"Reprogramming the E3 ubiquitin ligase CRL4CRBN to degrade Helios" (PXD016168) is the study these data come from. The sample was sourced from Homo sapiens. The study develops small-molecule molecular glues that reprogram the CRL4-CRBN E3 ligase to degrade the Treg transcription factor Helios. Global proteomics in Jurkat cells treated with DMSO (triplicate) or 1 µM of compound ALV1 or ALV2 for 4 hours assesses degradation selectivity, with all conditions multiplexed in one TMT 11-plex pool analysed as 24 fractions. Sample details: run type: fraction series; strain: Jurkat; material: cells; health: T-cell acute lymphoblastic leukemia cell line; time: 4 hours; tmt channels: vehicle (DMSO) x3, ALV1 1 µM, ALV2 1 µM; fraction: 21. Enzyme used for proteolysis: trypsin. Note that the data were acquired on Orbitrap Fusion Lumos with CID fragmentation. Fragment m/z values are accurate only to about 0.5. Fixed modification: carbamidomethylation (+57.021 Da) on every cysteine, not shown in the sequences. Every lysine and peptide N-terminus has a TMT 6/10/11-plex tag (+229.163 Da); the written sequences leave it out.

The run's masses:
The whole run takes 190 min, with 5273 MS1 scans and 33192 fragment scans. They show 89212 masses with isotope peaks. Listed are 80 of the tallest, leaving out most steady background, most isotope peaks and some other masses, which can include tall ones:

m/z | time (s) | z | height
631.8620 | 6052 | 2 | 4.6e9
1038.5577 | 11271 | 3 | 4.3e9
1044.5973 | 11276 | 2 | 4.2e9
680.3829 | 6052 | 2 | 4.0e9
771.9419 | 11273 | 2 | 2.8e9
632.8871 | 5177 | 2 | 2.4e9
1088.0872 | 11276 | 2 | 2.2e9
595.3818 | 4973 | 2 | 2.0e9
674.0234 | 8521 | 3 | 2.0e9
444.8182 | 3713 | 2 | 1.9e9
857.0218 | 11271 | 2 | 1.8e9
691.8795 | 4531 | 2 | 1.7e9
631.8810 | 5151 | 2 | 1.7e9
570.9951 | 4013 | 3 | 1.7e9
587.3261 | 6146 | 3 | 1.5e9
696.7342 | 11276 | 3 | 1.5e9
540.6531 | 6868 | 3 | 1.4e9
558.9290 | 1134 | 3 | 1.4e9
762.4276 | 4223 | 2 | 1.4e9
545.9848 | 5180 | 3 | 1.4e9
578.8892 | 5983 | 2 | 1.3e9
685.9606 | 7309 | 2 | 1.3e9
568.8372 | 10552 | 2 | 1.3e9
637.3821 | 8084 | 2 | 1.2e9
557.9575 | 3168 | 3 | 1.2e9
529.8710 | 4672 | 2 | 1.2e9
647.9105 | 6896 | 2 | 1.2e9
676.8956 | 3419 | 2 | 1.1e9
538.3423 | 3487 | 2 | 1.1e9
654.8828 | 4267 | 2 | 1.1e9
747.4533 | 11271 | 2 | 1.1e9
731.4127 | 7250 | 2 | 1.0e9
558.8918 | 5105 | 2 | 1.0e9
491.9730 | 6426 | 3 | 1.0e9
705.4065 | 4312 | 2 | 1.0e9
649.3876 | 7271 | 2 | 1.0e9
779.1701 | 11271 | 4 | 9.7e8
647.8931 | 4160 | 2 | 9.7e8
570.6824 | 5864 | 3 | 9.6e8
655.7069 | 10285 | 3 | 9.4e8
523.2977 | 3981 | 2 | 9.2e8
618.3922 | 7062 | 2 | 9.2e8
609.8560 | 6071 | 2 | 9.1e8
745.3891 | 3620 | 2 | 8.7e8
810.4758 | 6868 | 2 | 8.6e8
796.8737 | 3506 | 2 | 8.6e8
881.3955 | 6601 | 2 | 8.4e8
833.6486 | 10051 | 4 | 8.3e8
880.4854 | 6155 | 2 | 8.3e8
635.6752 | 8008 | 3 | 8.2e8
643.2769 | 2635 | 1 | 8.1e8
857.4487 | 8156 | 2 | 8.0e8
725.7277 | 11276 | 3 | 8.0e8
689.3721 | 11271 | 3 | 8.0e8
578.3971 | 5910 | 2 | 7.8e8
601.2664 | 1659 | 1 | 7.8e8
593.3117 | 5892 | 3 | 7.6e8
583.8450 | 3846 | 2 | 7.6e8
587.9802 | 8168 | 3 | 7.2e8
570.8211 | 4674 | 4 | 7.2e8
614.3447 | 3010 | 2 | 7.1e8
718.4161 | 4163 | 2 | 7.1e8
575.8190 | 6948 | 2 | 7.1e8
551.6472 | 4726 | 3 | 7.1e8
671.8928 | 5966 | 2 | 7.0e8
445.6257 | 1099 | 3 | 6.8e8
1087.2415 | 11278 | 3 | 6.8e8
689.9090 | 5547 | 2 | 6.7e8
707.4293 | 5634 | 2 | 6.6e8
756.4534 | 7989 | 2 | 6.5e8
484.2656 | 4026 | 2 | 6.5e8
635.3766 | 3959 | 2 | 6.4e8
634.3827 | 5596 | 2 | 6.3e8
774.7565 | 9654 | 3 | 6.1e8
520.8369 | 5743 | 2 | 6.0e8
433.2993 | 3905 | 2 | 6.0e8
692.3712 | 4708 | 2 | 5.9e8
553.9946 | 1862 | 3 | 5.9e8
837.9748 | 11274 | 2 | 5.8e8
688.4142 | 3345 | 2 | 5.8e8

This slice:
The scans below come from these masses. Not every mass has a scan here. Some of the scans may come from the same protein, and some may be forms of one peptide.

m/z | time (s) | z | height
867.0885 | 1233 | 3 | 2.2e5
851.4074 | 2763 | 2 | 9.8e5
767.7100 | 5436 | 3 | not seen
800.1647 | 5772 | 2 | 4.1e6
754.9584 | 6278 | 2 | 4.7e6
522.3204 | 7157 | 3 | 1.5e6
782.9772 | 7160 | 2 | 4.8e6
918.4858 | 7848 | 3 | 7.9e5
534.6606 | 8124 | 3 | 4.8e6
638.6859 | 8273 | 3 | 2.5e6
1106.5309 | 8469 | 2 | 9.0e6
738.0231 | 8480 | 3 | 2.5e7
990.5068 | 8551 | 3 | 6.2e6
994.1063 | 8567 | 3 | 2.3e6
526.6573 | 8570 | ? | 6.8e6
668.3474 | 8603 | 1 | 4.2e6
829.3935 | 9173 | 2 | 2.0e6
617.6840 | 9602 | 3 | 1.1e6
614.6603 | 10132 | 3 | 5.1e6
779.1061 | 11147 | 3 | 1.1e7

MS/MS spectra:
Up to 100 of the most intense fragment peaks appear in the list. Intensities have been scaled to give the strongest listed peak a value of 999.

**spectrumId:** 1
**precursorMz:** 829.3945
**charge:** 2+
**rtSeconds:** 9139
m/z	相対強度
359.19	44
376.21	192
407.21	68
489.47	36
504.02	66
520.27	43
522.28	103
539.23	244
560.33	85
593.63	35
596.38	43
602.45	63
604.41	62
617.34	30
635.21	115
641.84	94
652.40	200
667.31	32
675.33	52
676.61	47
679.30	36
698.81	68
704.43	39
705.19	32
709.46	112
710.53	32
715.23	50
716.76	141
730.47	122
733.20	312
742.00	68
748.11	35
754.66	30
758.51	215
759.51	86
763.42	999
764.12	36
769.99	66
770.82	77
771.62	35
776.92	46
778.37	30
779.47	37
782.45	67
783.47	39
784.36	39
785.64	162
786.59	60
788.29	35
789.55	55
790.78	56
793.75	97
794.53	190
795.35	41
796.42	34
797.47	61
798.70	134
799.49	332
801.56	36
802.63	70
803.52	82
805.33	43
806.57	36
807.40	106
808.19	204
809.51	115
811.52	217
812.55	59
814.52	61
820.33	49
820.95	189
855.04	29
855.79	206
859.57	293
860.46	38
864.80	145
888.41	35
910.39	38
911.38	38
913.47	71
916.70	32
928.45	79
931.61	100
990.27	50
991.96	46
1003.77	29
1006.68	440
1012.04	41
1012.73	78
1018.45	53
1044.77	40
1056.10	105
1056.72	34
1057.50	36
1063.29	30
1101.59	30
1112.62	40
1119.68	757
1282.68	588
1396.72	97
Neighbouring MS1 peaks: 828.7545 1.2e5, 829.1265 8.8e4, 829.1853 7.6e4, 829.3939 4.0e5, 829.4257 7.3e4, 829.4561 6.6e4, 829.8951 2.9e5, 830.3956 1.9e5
Top hit: EEEIEFLYNEN
Est. probability: 0.99
Fragment matches:
1119.68 b7
1282.68 b8
1006.68 b6
799.49 y6
859.57 b5
539.23 y4
652.40 y5
376.21 y3
730.47 b4
522.28 y4-NH3
1396.72 b9
928.45 y7
782.45 y6-NH3
783.47 y6-NH3+i
860.46 b5+i
910.39 y7-H2O
617.34 b3
1101.59 b7-H2O

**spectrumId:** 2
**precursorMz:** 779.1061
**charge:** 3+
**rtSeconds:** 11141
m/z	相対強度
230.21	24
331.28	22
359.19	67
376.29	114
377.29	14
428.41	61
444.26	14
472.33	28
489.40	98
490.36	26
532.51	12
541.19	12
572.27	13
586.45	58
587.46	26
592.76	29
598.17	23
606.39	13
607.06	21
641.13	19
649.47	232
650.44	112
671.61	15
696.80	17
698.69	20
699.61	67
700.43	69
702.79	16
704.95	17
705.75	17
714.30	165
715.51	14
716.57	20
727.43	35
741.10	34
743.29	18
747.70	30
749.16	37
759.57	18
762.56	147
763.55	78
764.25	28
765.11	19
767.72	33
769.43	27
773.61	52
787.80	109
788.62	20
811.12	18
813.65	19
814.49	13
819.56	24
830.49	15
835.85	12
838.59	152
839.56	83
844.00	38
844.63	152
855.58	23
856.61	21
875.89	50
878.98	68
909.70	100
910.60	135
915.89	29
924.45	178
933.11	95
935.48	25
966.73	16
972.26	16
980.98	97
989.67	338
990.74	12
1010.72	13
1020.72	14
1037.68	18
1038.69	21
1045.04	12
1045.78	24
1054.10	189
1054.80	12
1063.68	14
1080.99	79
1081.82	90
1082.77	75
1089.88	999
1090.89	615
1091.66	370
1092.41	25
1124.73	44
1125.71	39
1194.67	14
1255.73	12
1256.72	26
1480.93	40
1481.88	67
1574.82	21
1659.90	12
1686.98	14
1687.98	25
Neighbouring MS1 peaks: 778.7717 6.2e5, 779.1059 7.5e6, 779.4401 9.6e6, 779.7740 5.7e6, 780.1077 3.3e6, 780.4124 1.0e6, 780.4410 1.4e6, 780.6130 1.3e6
Top hit: EINLRPQMSQFLCLK
Est. probability: 0.99
Fragment matches:
649.47 y3
924.45 b13^2
714.30 b10^2
838.59 b5-NH3
762.56 y4
376.29 y1
650.44 y3+i
787.80 b11^2
909.70 y5
489.40 y2
980.98 b14^2
839.56 b5-NH3+i
763.55 y4+i
699.61 b4
359.19 b1
428.41 b5^2
586.45 b3
1124.73 y7
1480.93 y10
1125.71 y7+i
844.00 b12^2
741.10 y10^2
472.33 b2
587.46 b3+i
490.36 y2+i
855.58 b5
331.28 a1
377.29 y1+i
1686.98 b12
1255.73 y8

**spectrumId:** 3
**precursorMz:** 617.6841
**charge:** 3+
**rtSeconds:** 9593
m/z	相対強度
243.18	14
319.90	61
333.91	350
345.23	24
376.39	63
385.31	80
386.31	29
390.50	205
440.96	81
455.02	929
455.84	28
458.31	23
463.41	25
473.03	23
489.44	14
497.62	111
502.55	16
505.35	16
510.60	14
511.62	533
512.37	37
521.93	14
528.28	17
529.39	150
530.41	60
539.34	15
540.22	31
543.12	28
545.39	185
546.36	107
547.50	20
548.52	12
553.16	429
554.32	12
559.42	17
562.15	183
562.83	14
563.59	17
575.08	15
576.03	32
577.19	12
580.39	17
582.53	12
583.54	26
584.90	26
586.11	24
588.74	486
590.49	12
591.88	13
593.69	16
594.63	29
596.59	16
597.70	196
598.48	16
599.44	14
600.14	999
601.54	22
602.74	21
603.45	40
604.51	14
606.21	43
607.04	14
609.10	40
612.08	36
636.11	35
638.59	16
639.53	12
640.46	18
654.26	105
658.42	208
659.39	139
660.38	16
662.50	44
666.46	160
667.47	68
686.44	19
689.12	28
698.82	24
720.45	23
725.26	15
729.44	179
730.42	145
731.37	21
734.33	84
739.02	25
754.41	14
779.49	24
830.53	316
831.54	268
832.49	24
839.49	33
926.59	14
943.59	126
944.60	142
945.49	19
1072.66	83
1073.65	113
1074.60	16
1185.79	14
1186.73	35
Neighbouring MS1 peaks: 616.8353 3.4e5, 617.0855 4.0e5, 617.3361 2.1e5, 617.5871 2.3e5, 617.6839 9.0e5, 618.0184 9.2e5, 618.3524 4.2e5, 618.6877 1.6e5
Top hit: DIAHLEITALCPLR
Est. probability: 0.99
Fragment matches:
455.02 b6^2
511.62 b7^2
553.16 b8-H2O^2
333.91 b4^2
830.53 y7
658.42 y5
390.50 b5^2
597.70 b9^2
545.39 y4
562.15 b8^2
729.44 y6
666.46 b4
529.39 b3
943.59 y8
654.26 b10^2
734.33 b11^2
1072.66 y9
385.31 y3
667.47 b4+i
530.41 b3+i
386.31 y3+i
779.49 b5
345.23 b1
458.31 b2

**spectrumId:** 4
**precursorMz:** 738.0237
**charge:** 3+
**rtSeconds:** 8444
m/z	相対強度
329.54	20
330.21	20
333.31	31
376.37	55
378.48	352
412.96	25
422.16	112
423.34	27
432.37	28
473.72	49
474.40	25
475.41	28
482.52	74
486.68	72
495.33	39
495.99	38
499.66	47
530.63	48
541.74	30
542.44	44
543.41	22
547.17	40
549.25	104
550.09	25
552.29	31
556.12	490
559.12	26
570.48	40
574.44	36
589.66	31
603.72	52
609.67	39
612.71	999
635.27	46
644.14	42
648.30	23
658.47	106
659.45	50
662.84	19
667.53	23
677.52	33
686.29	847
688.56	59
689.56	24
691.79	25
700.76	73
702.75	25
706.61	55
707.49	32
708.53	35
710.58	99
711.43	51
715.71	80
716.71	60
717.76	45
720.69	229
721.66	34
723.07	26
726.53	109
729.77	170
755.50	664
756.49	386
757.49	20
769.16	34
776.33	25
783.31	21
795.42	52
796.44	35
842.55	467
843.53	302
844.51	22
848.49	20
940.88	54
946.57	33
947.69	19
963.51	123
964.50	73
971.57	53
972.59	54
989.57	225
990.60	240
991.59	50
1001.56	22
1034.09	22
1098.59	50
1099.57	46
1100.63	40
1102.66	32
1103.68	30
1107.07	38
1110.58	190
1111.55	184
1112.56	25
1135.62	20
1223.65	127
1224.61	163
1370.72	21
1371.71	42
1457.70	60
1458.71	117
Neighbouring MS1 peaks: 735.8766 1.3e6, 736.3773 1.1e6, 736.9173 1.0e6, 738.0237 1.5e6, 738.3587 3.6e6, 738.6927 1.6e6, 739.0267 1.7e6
Top hit: NTENCDFLFSPPEVTGR
Est. probability: 0.99
Fragment matches:
612.71 b8^2
686.29 b9^2
755.50 y7
556.12 b7^2
842.55 y8
756.49 y7+i
378.48 y7^2
843.53 y8+i
720.69 b10-H2O^2
989.57 y9
1110.58 b7
729.77 b10^2
1223.65 b8
963.51 b6
422.16 y8^2
658.47 y6
964.50 b6+i
1457.70 b10
688.56 b4
659.45 y6+i
495.33 y9^2
574.44 b3
1102.66 y10
333.31 y3
432.37 y4
689.56 b4+i
1370.72 b9
848.49 b5

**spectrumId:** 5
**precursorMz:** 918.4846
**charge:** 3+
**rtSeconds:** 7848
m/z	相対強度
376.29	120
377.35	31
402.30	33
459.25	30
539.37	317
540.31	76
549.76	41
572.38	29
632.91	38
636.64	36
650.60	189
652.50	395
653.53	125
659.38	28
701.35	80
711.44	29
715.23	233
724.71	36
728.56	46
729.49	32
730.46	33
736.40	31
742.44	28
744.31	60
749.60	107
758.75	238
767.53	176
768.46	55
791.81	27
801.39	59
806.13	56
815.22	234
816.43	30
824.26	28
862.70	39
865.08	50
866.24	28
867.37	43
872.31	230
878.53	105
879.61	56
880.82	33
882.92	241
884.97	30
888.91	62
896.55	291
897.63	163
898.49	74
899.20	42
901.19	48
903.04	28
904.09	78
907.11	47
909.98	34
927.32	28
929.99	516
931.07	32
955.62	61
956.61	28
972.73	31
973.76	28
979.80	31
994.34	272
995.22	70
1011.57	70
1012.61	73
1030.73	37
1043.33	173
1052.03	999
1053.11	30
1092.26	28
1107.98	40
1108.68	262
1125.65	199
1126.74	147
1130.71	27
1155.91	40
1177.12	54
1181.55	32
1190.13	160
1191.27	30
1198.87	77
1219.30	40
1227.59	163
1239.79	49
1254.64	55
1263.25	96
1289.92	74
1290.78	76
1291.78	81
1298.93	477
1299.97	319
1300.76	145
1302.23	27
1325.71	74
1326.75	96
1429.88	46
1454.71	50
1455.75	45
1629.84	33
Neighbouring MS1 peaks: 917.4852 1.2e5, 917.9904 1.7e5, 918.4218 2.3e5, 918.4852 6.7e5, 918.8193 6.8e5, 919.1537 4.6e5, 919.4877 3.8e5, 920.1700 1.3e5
Top hit: ATGIRPFPTEESINDEDIYK
Est. probability: 0.99
Fragment matches:
652.50 y3
539.37 y2
896.55 y5
994.34 b16^2
758.75 b12^2
815.22 b13^2
715.23 b11^2
872.31 b14^2
1125.65 y7
650.60 b10^2
767.53 y4
1227.59 y19^2
897.63 y5+i
1126.74 y7+i
653.53 y3+i
376.29 y1
749.60 b12-H2O^2 or y4-H2O
878.53 y5-H2O
540.31 y2+i
1325.71 y9
1011.57 y6
955.62 b7-NH3
768.46 y4+i
1454.71 y10
728.56 b5
1455.75 y10+i
402.30 b2
972.73 b7
377.35 y1+i
459.25 b3
572.38 b4
956.61 b7-NH3+i

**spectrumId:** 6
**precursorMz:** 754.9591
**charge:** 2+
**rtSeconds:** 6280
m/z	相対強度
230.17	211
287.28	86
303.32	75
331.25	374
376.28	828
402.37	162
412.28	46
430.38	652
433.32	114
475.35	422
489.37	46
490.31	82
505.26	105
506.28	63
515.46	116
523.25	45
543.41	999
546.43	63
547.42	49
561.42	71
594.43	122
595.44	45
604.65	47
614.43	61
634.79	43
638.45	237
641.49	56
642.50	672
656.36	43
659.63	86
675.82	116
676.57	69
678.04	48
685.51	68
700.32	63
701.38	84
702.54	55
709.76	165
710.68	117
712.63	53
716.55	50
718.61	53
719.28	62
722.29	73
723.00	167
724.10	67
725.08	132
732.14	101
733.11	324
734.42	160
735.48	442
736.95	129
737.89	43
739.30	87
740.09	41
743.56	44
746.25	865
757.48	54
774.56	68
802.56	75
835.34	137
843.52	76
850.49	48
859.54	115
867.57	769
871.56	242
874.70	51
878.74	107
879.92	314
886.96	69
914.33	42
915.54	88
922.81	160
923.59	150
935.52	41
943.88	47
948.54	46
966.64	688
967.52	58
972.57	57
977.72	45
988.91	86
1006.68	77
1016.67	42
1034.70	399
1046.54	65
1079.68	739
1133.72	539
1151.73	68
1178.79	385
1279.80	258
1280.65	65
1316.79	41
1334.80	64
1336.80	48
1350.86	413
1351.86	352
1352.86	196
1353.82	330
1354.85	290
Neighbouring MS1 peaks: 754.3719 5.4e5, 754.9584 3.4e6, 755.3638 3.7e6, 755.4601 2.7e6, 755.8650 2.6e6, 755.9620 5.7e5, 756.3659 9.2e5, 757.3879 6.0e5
Top hit: TVLVDNYVK
Est. probability: 0.99
Fragment matches:
543.41 b3
746.25 parent-H2O^2
376.28 y1
867.57 y5
1079.68 y7
966.64 y6
642.50 b4
430.38 b2
1133.72 b8
475.35 y2
1034.70 b7
1178.79 y8
331.25 b1
871.56 b6
638.45 y3
402.37 a2
515.46 a3
1006.68 a7
843.52 a6
303.32 a1
967.52 y6+i
757.48 b5
850.49 y5-NH3
412.28 b2-H2O
948.54 y6-H2O
1016.67 b7-H2O

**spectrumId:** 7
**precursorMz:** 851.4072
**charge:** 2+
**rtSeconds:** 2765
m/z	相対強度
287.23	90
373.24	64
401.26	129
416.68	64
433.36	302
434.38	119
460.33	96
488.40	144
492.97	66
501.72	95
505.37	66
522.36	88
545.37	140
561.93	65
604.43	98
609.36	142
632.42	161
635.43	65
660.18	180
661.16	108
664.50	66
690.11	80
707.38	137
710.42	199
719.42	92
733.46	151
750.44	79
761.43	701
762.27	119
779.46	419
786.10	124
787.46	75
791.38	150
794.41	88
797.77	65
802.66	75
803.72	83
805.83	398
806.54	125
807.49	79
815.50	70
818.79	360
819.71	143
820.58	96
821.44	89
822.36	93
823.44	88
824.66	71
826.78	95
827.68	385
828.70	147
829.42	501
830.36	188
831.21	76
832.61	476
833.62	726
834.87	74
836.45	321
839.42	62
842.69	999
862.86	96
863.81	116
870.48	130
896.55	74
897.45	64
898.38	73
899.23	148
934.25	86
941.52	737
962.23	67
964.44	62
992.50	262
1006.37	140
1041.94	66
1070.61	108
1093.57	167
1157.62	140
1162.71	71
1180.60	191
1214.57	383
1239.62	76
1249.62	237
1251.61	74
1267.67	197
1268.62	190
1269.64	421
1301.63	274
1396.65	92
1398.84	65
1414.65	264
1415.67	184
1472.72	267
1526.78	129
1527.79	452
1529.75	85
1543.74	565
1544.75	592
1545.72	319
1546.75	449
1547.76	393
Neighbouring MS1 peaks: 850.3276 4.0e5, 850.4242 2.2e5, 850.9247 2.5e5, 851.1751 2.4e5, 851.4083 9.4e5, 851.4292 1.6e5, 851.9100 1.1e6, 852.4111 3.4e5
Top hit: GNSGSEACTSSFLR
Est. probability: 0.99
Fragment matches:
842.69 parent-H2O^2
941.52 y8
761.43 b6
832.61 b7
1527.79 b13
1214.57 y11
1301.63 y12
1414.65 b12
992.50 b8
1249.62 b11-H2O
710.42 y6
1267.67 b11
1180.60 b10
1268.62 b11+i
1415.67 y13
1093.57 b9
632.42 b5
733.46 a6
488.40 b3
609.36 y5
1157.62 y10
545.37 b4
870.48 y7
401.26 b2
762.27 b6+i
1070.61 y9
604.43 a5
460.33 a3
1396.65 b12-H2O
287.23 b1
522.36 y4
1239.62 a11
1162.71 b10-H2O
815.50 b7-NH3
505.37 y4-NH3
373.24 a2
964.44 a8

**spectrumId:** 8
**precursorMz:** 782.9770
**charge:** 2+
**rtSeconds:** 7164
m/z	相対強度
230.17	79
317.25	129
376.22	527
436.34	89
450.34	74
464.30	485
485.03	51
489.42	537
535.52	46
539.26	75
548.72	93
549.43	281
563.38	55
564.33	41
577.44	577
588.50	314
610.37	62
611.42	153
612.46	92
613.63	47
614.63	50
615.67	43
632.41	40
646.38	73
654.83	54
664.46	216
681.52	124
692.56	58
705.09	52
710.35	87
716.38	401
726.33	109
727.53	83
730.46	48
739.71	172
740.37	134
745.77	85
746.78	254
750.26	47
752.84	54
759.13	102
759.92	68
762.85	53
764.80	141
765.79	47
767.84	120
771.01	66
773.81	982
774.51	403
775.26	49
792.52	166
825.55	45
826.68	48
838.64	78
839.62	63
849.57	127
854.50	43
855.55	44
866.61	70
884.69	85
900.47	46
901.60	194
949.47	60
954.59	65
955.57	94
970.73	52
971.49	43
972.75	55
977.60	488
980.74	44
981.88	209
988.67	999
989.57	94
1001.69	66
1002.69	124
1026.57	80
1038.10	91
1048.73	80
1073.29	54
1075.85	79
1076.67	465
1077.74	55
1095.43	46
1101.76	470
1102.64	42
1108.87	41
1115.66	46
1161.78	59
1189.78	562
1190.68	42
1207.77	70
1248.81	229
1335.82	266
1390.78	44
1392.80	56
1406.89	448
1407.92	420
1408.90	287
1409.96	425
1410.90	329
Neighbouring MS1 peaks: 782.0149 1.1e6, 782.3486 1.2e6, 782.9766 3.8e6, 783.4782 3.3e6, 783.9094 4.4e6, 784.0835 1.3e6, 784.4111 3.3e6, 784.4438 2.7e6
Top hit: SFLSQGQVLK
Est. probability: 0.99
Fragment matches:
988.67 y7
773.81 parent-H2O^2
577.44 b3
1189.78 b9
489.42 y2
376.22 y1
977.60 b7
464.30 b2
1101.76 y8
1076.67 b8
716.38 y4
588.50 y3
549.43 a3
1248.81 y9
664.46 b4
901.60 y6
792.52 b5
317.25 b1
849.57 b6
989.57 y7+i
436.34 a2
884.69 y6-NH3
646.38 b4-H2O
1161.78 a9
1077.74 b8+i
970.73 y7-H2O
1190.68 b9+i
1102.64 y8+i

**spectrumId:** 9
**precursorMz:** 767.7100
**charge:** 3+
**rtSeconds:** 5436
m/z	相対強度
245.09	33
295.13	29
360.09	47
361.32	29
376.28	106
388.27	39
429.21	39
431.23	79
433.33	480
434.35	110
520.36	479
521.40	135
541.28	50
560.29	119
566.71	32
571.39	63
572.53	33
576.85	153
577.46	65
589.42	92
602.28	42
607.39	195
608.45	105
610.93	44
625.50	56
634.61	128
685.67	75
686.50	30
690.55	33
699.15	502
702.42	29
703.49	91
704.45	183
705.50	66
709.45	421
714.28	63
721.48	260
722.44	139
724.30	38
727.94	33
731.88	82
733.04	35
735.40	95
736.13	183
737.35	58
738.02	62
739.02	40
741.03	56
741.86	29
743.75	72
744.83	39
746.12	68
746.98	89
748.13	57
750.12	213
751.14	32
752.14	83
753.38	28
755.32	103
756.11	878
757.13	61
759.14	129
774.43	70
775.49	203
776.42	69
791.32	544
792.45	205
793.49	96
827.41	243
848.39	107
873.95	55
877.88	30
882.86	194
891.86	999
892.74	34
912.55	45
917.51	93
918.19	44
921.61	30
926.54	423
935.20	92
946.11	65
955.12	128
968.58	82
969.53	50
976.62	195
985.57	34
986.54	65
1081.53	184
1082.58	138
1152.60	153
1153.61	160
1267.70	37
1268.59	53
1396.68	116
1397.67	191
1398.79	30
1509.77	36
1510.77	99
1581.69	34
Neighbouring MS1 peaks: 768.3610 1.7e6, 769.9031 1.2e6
Top hit: none found

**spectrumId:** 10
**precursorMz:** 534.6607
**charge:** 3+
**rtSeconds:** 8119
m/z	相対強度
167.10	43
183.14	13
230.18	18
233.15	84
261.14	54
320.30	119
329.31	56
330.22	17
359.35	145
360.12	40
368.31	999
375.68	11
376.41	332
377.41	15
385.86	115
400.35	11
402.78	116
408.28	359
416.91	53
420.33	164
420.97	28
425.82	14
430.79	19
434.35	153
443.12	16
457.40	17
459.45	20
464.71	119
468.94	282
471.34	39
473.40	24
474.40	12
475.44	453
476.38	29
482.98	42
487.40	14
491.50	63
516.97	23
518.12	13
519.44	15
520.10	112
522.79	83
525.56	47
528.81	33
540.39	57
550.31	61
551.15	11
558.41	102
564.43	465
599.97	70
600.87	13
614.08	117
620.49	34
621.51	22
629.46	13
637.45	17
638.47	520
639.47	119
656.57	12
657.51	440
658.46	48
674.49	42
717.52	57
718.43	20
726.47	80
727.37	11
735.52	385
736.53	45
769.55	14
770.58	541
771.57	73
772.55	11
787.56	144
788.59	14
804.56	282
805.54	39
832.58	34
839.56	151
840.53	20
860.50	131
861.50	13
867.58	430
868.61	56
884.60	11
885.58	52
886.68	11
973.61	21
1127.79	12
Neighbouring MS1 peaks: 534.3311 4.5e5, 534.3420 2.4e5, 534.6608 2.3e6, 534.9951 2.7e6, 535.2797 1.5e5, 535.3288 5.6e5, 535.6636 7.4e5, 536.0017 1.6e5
Top hit: VAASVLN[-17.0265]PYVK
Est. probability: 0.90
Fragment matches:
368.31 y4^2
770.58 b6
638.47 y3
564.43 b9^2
475.44 y2
657.51 b5
867.58 b7
735.52 y4
376.41 y1
434.35 b7^2
839.56 a7
359.35 y1-NH3
639.47 y3+i
614.08 b10^2
385.86 b6^2
558.41 b4
522.79 y7^2
771.57 b6+i
717.52 y4-H2O
540.39 b4-H2O
868.61 b7+i
416.91 y5^2
658.46 b5+i
736.53 y4+i
482.98 b8^2
471.34 b3
832.58 y5
620.49 y3-H2O
476.38 y2+i
473.40 y6^2
718.43 y4-H2O+i
377.41 y1+i

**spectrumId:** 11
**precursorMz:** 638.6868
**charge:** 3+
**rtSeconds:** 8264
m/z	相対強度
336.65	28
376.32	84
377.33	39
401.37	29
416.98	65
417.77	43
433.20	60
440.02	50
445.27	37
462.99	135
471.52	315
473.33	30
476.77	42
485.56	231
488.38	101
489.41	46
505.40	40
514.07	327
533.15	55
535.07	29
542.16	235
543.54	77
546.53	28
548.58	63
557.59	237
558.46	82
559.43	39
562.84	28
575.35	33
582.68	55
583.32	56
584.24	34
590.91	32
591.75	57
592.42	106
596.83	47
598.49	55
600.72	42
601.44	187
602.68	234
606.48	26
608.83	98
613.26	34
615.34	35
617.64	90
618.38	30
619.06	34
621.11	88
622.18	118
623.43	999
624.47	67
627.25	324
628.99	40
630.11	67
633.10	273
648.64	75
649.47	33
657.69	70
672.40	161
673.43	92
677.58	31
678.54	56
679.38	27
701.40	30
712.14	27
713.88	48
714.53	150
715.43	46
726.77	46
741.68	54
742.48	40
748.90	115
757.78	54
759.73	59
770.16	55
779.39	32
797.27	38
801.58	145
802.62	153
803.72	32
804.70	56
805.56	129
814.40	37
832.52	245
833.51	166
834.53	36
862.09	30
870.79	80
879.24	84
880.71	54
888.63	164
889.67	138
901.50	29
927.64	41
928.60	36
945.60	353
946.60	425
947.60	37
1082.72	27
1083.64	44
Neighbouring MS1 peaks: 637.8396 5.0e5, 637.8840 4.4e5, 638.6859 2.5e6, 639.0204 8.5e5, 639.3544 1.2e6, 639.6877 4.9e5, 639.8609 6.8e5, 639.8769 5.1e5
Top hit: QSLNCHGSSLLSLLR
Est. probability: 0.99
Fragment matches:
945.60 y9
514.07 b7^2
633.10 parent-H2O^3
832.52 b5
557.59 b8^2
542.16 y10^2
485.56 b6^2
601.44 y5
833.51 b5+i
888.63 y8
672.40 b4
714.53 y6
801.58 y7
622.18 y11^2
488.38 y4
673.43 b4+i
715.43 y6+i
445.27 b2
473.33 y9^2
1082.72 y10

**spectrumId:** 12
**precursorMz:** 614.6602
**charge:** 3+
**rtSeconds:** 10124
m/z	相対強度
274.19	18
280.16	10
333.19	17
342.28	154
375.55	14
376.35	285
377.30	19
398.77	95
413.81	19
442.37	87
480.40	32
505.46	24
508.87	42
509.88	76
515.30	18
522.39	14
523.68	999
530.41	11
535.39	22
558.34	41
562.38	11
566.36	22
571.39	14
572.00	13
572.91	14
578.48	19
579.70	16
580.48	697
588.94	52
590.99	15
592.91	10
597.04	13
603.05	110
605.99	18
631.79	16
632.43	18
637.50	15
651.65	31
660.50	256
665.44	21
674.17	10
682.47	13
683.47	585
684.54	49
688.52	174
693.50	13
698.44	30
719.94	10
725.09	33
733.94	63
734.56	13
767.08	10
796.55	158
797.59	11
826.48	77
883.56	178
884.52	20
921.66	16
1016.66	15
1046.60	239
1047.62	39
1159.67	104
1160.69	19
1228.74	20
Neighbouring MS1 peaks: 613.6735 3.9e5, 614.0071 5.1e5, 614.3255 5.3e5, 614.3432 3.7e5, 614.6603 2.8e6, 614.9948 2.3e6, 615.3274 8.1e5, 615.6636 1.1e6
Top hit: GTFYQGYLCFK
Est. probability: 0.99
Fragment matches:
523.68 b7^2
580.48 b8^2
683.47 y3
376.35 y1
660.50 b9^2
1046.60 b7
883.56 b6
796.55 y4
342.28 y3^2
1159.67 b8
398.77 y4^2
442.37 b6^2
826.48 b5
733.94 b10^2
684.54 y3+i
508.87 y6^2
1047.62 b7+i
725.09 b10-H2O^2
480.40 y5^2
698.44 b4
505.46 y2-H2O
535.39 b3
665.44 y3-H2O
884.52 b6+i
1160.69 b8+i
377.30 y1+i
1016.66 y6
797.59 y4+i

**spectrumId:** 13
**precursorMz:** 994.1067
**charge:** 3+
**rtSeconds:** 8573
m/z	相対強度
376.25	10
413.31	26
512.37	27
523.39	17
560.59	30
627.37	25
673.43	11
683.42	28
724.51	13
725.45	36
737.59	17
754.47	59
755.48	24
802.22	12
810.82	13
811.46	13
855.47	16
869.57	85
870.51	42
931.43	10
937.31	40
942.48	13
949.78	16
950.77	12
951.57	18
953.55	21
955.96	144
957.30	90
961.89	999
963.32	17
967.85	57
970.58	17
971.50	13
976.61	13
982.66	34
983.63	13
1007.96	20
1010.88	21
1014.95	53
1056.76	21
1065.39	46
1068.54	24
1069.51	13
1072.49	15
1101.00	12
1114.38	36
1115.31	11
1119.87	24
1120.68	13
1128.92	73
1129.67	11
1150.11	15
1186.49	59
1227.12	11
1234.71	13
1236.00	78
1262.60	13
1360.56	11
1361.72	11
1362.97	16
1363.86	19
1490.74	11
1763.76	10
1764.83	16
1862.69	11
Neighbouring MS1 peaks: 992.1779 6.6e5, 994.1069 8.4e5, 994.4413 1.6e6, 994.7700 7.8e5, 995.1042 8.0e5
Top hit: NS[+79.9663]VDLDDYEEEQDHLDACFK
Est. probability: 0.95
Fragment matches:
961.89 parent-H3PO4^3
957.30 y13^2
869.57 y5
1236.00 y18^2
1128.92 y16^2
754.47 y4
1065.39 b16-H3PO4^2
870.51 y5+i
1114.38 b16^2
725.45 b4
982.66 y6
560.59 y7^2
683.42 y3
512.37 b3-H3PO4
413.31 b2-H3PO4
627.37 b4-H3PO4
1068.54 b7
755.48 y4+i
953.55 b6
1056.76 b15^2
970.58 b7-H3PO4
1069.51 b7+i
971.50 b7-H3PO4+i
983.63 y6+i

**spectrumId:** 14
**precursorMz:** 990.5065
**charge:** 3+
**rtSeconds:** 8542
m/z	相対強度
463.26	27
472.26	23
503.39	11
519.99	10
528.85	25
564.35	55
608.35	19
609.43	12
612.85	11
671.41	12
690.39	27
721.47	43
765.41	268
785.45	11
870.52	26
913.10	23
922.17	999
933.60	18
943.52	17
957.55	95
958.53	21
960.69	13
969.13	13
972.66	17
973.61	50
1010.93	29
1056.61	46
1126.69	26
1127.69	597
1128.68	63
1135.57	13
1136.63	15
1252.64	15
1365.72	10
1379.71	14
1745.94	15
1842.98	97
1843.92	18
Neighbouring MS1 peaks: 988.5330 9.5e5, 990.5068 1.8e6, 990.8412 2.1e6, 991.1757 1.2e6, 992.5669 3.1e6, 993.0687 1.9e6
Top hit: DASPANTGLAPPPTADQYPSVVLSTDR
Est. probability: 0.90
Fragment matches:
922.17 y17^2
1127.69 b10
1842.98 y17
957.55 y18^2
1128.68 b10+i
564.35 b10^2
973.61 y9
1056.61 b9
690.39 y6
528.85 b9^2
913.10 y17-H2O^2
472.26 b8^2
1843.92 y17+i
943.52 b8
1136.63 y10
1745.94 y16
1379.71 y12
671.41 b5
785.45 b6

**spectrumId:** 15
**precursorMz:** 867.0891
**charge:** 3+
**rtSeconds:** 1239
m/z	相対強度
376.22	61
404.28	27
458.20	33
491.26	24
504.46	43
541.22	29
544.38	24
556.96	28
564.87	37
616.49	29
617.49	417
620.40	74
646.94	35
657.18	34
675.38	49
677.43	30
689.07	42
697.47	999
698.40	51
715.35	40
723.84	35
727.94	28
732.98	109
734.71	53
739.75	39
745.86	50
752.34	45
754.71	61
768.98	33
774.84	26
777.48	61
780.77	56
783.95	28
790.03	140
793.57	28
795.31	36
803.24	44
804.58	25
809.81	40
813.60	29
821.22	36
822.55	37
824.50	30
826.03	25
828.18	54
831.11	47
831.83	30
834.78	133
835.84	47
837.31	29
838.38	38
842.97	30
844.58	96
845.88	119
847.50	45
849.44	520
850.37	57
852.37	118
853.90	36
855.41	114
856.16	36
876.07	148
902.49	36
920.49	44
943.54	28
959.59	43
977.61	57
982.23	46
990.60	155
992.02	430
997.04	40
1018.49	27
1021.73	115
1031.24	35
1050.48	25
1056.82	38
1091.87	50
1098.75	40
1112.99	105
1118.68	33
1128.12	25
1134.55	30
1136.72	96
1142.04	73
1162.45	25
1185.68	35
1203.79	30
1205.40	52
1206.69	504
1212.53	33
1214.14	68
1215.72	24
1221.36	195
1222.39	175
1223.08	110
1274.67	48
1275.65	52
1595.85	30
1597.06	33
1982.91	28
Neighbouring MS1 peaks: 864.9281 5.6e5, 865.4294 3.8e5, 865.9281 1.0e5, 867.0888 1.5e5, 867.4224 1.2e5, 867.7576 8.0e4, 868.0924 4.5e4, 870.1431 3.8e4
Top hit: SSSEGGDAGNDTRN[+0.9840]TTSDLQK
Est. probability: 0.98
Fragment matches:
697.47 y10^2
849.44 b7
1206.69 b11
992.02 b18^2
617.49 y3
990.60 y17^2
876.07 y14^2
790.03 b14^2
1021.73 y7
1112.99 b20^2
1136.72 y8
620.40 b4
1142.04 y20^2
850.37 b7+i
977.61 b9
920.49 b8
959.59 b9-H2O
504.46 y2
1098.75 y19^2
902.49 b8-H2O
646.94 y9^2
1118.68 y8-H2O
677.43 b5
1982.91 b18
404.28 b2
491.26 b3

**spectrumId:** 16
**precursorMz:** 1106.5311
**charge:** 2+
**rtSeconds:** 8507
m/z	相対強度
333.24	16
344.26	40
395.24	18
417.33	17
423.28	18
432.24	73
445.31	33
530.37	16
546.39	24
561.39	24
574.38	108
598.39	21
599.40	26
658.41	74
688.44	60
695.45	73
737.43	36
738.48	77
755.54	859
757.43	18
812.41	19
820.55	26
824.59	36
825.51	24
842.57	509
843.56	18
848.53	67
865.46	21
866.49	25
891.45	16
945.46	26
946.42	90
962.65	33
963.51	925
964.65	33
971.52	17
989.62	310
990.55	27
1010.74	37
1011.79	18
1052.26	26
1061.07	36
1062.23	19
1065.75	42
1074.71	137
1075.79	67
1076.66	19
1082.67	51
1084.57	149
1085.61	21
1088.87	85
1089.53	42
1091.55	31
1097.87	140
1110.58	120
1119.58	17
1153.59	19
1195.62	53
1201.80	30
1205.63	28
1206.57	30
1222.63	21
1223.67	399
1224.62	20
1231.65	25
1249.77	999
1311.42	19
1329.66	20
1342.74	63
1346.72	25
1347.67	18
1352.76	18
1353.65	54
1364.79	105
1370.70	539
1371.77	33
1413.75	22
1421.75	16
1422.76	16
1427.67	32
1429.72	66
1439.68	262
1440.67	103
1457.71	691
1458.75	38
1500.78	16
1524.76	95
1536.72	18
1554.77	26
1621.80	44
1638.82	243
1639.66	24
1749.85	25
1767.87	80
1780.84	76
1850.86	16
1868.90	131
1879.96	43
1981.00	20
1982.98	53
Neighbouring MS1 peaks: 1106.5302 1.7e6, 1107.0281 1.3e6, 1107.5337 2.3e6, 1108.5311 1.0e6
The same neutral mass as scan 4, at another charge. Recurring here: scan 4's b9, b10, y3, y4, y6, y7, y8 and y9.
Top hit: NTENCDFLFSPPEVTGR
Est. probability: 0.99
Fragment matches:
1249.77 y11
963.51 b6
755.54 y7
1457.71 b10
1370.70 b9
842.57 y8
1223.67 b8
989.62 y9
1439.68 b10-H2O
1638.82 y14
1084.57 y10-H2O
1097.87 parent-H2O^2
1868.90 y16
1110.58 b7
574.38 b3
1364.79 y12
1524.76 y13
946.42 b6-NH3
1767.87 y15
738.48 y7-NH3
1780.84 b13
658.41 y6
432.24 y4
848.53 b5
1429.72 a10
1342.74 a9
688.44 b4
1353.65 b9-NH3
1195.62 a8
1082.67 a7
1621.80 y14-NH3
1879.96 b14
344.26 b1
1458.75 b10+i
737.43 y7-H2O
824.59 y8-H2O
1371.77 b9+i
445.31 b2
964.65 b6+i
1206.57 b8-NH3
1205.63 b8-H2O
990.55 y9+i
945.46 b6-H2O
820.55 a5
1554.77 b11
1346.72 y12-H2O
1231.65 y11-H2O
1749.85 y15-H2O
546.39 a3
561.39 y5
1639.66 y14+i
1981.00 b15
1224.62 b8+i
843.56 y8+i
417.33 a2
333.24 y3

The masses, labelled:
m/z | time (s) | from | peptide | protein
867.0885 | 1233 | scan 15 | SSSEGGDAGNDTRN[+0.9840]TTSDLQK | HDGFL3
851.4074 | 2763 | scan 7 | GNSGSEACTSSFLR | ZNF106
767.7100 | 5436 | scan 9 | unlabelled | -
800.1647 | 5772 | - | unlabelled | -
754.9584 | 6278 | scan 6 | TVLVDNYVK | IARS1
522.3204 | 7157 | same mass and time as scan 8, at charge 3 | SFLSQGQVLK | ATP5PO
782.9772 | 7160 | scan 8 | SFLSQGQVLK | ATP5PO
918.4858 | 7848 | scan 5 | ATGIRPFPTEESINDEDIYK | VAV3
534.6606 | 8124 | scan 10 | VAASVLN[-17.0265]PYVK | ATP5PO
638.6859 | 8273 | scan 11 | QSLNCHGSSLLSLLR | TTC14
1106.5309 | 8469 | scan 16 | NTENCDFLFSPPEVTGR | TACC3
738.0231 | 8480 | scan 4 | NTENCDFLFSPPEVTGR | TACC3
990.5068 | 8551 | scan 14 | DASPANTGLAPPPTADQYPSVVLSTDR | HECTD4
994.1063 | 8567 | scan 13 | NS[+79.9663]VDLDDYEEEQDHLDACFK | PHF2
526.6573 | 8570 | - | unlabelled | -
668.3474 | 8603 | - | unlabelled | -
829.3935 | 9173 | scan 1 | EEEIEFLYNEN | IARS1
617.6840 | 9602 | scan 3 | DIAHLEITALCPLR | TTC14
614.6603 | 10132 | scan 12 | GTFYQGYLCFK | VAV3
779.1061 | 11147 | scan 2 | EINLRPQMSQFLCLK | VAV3

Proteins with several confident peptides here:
- Scans 1 and 6: 2 peptides of Isoleucine--tRNA ligase, cytoplasmic (IARS1, P41252). These scans cover residues 306-314 and 673-683 of its 1262 residues.
- Scans 2, 5 and 12: 3 peptides of Guanine nucleotide exchange factor VAV3 (VAV3, Q9UKW4). These scans cover residues 59-73, 123-142 and 536-546 of its 847 residues.
- Scans 3 and 11: 2 peptides of Tetratricopeptide repeat protein 14 (TTC14, Q96N46). These scans cover residues 8-22 and 155-168 of its 770 residues.
- Scans 8 and 10: 2 peptides of ATP synthase peripheral stalk subunit OSCP, mitochondrial (ATP5PO, P48047). These scans cover residues 74-84 and 163-172 of its 213 residues.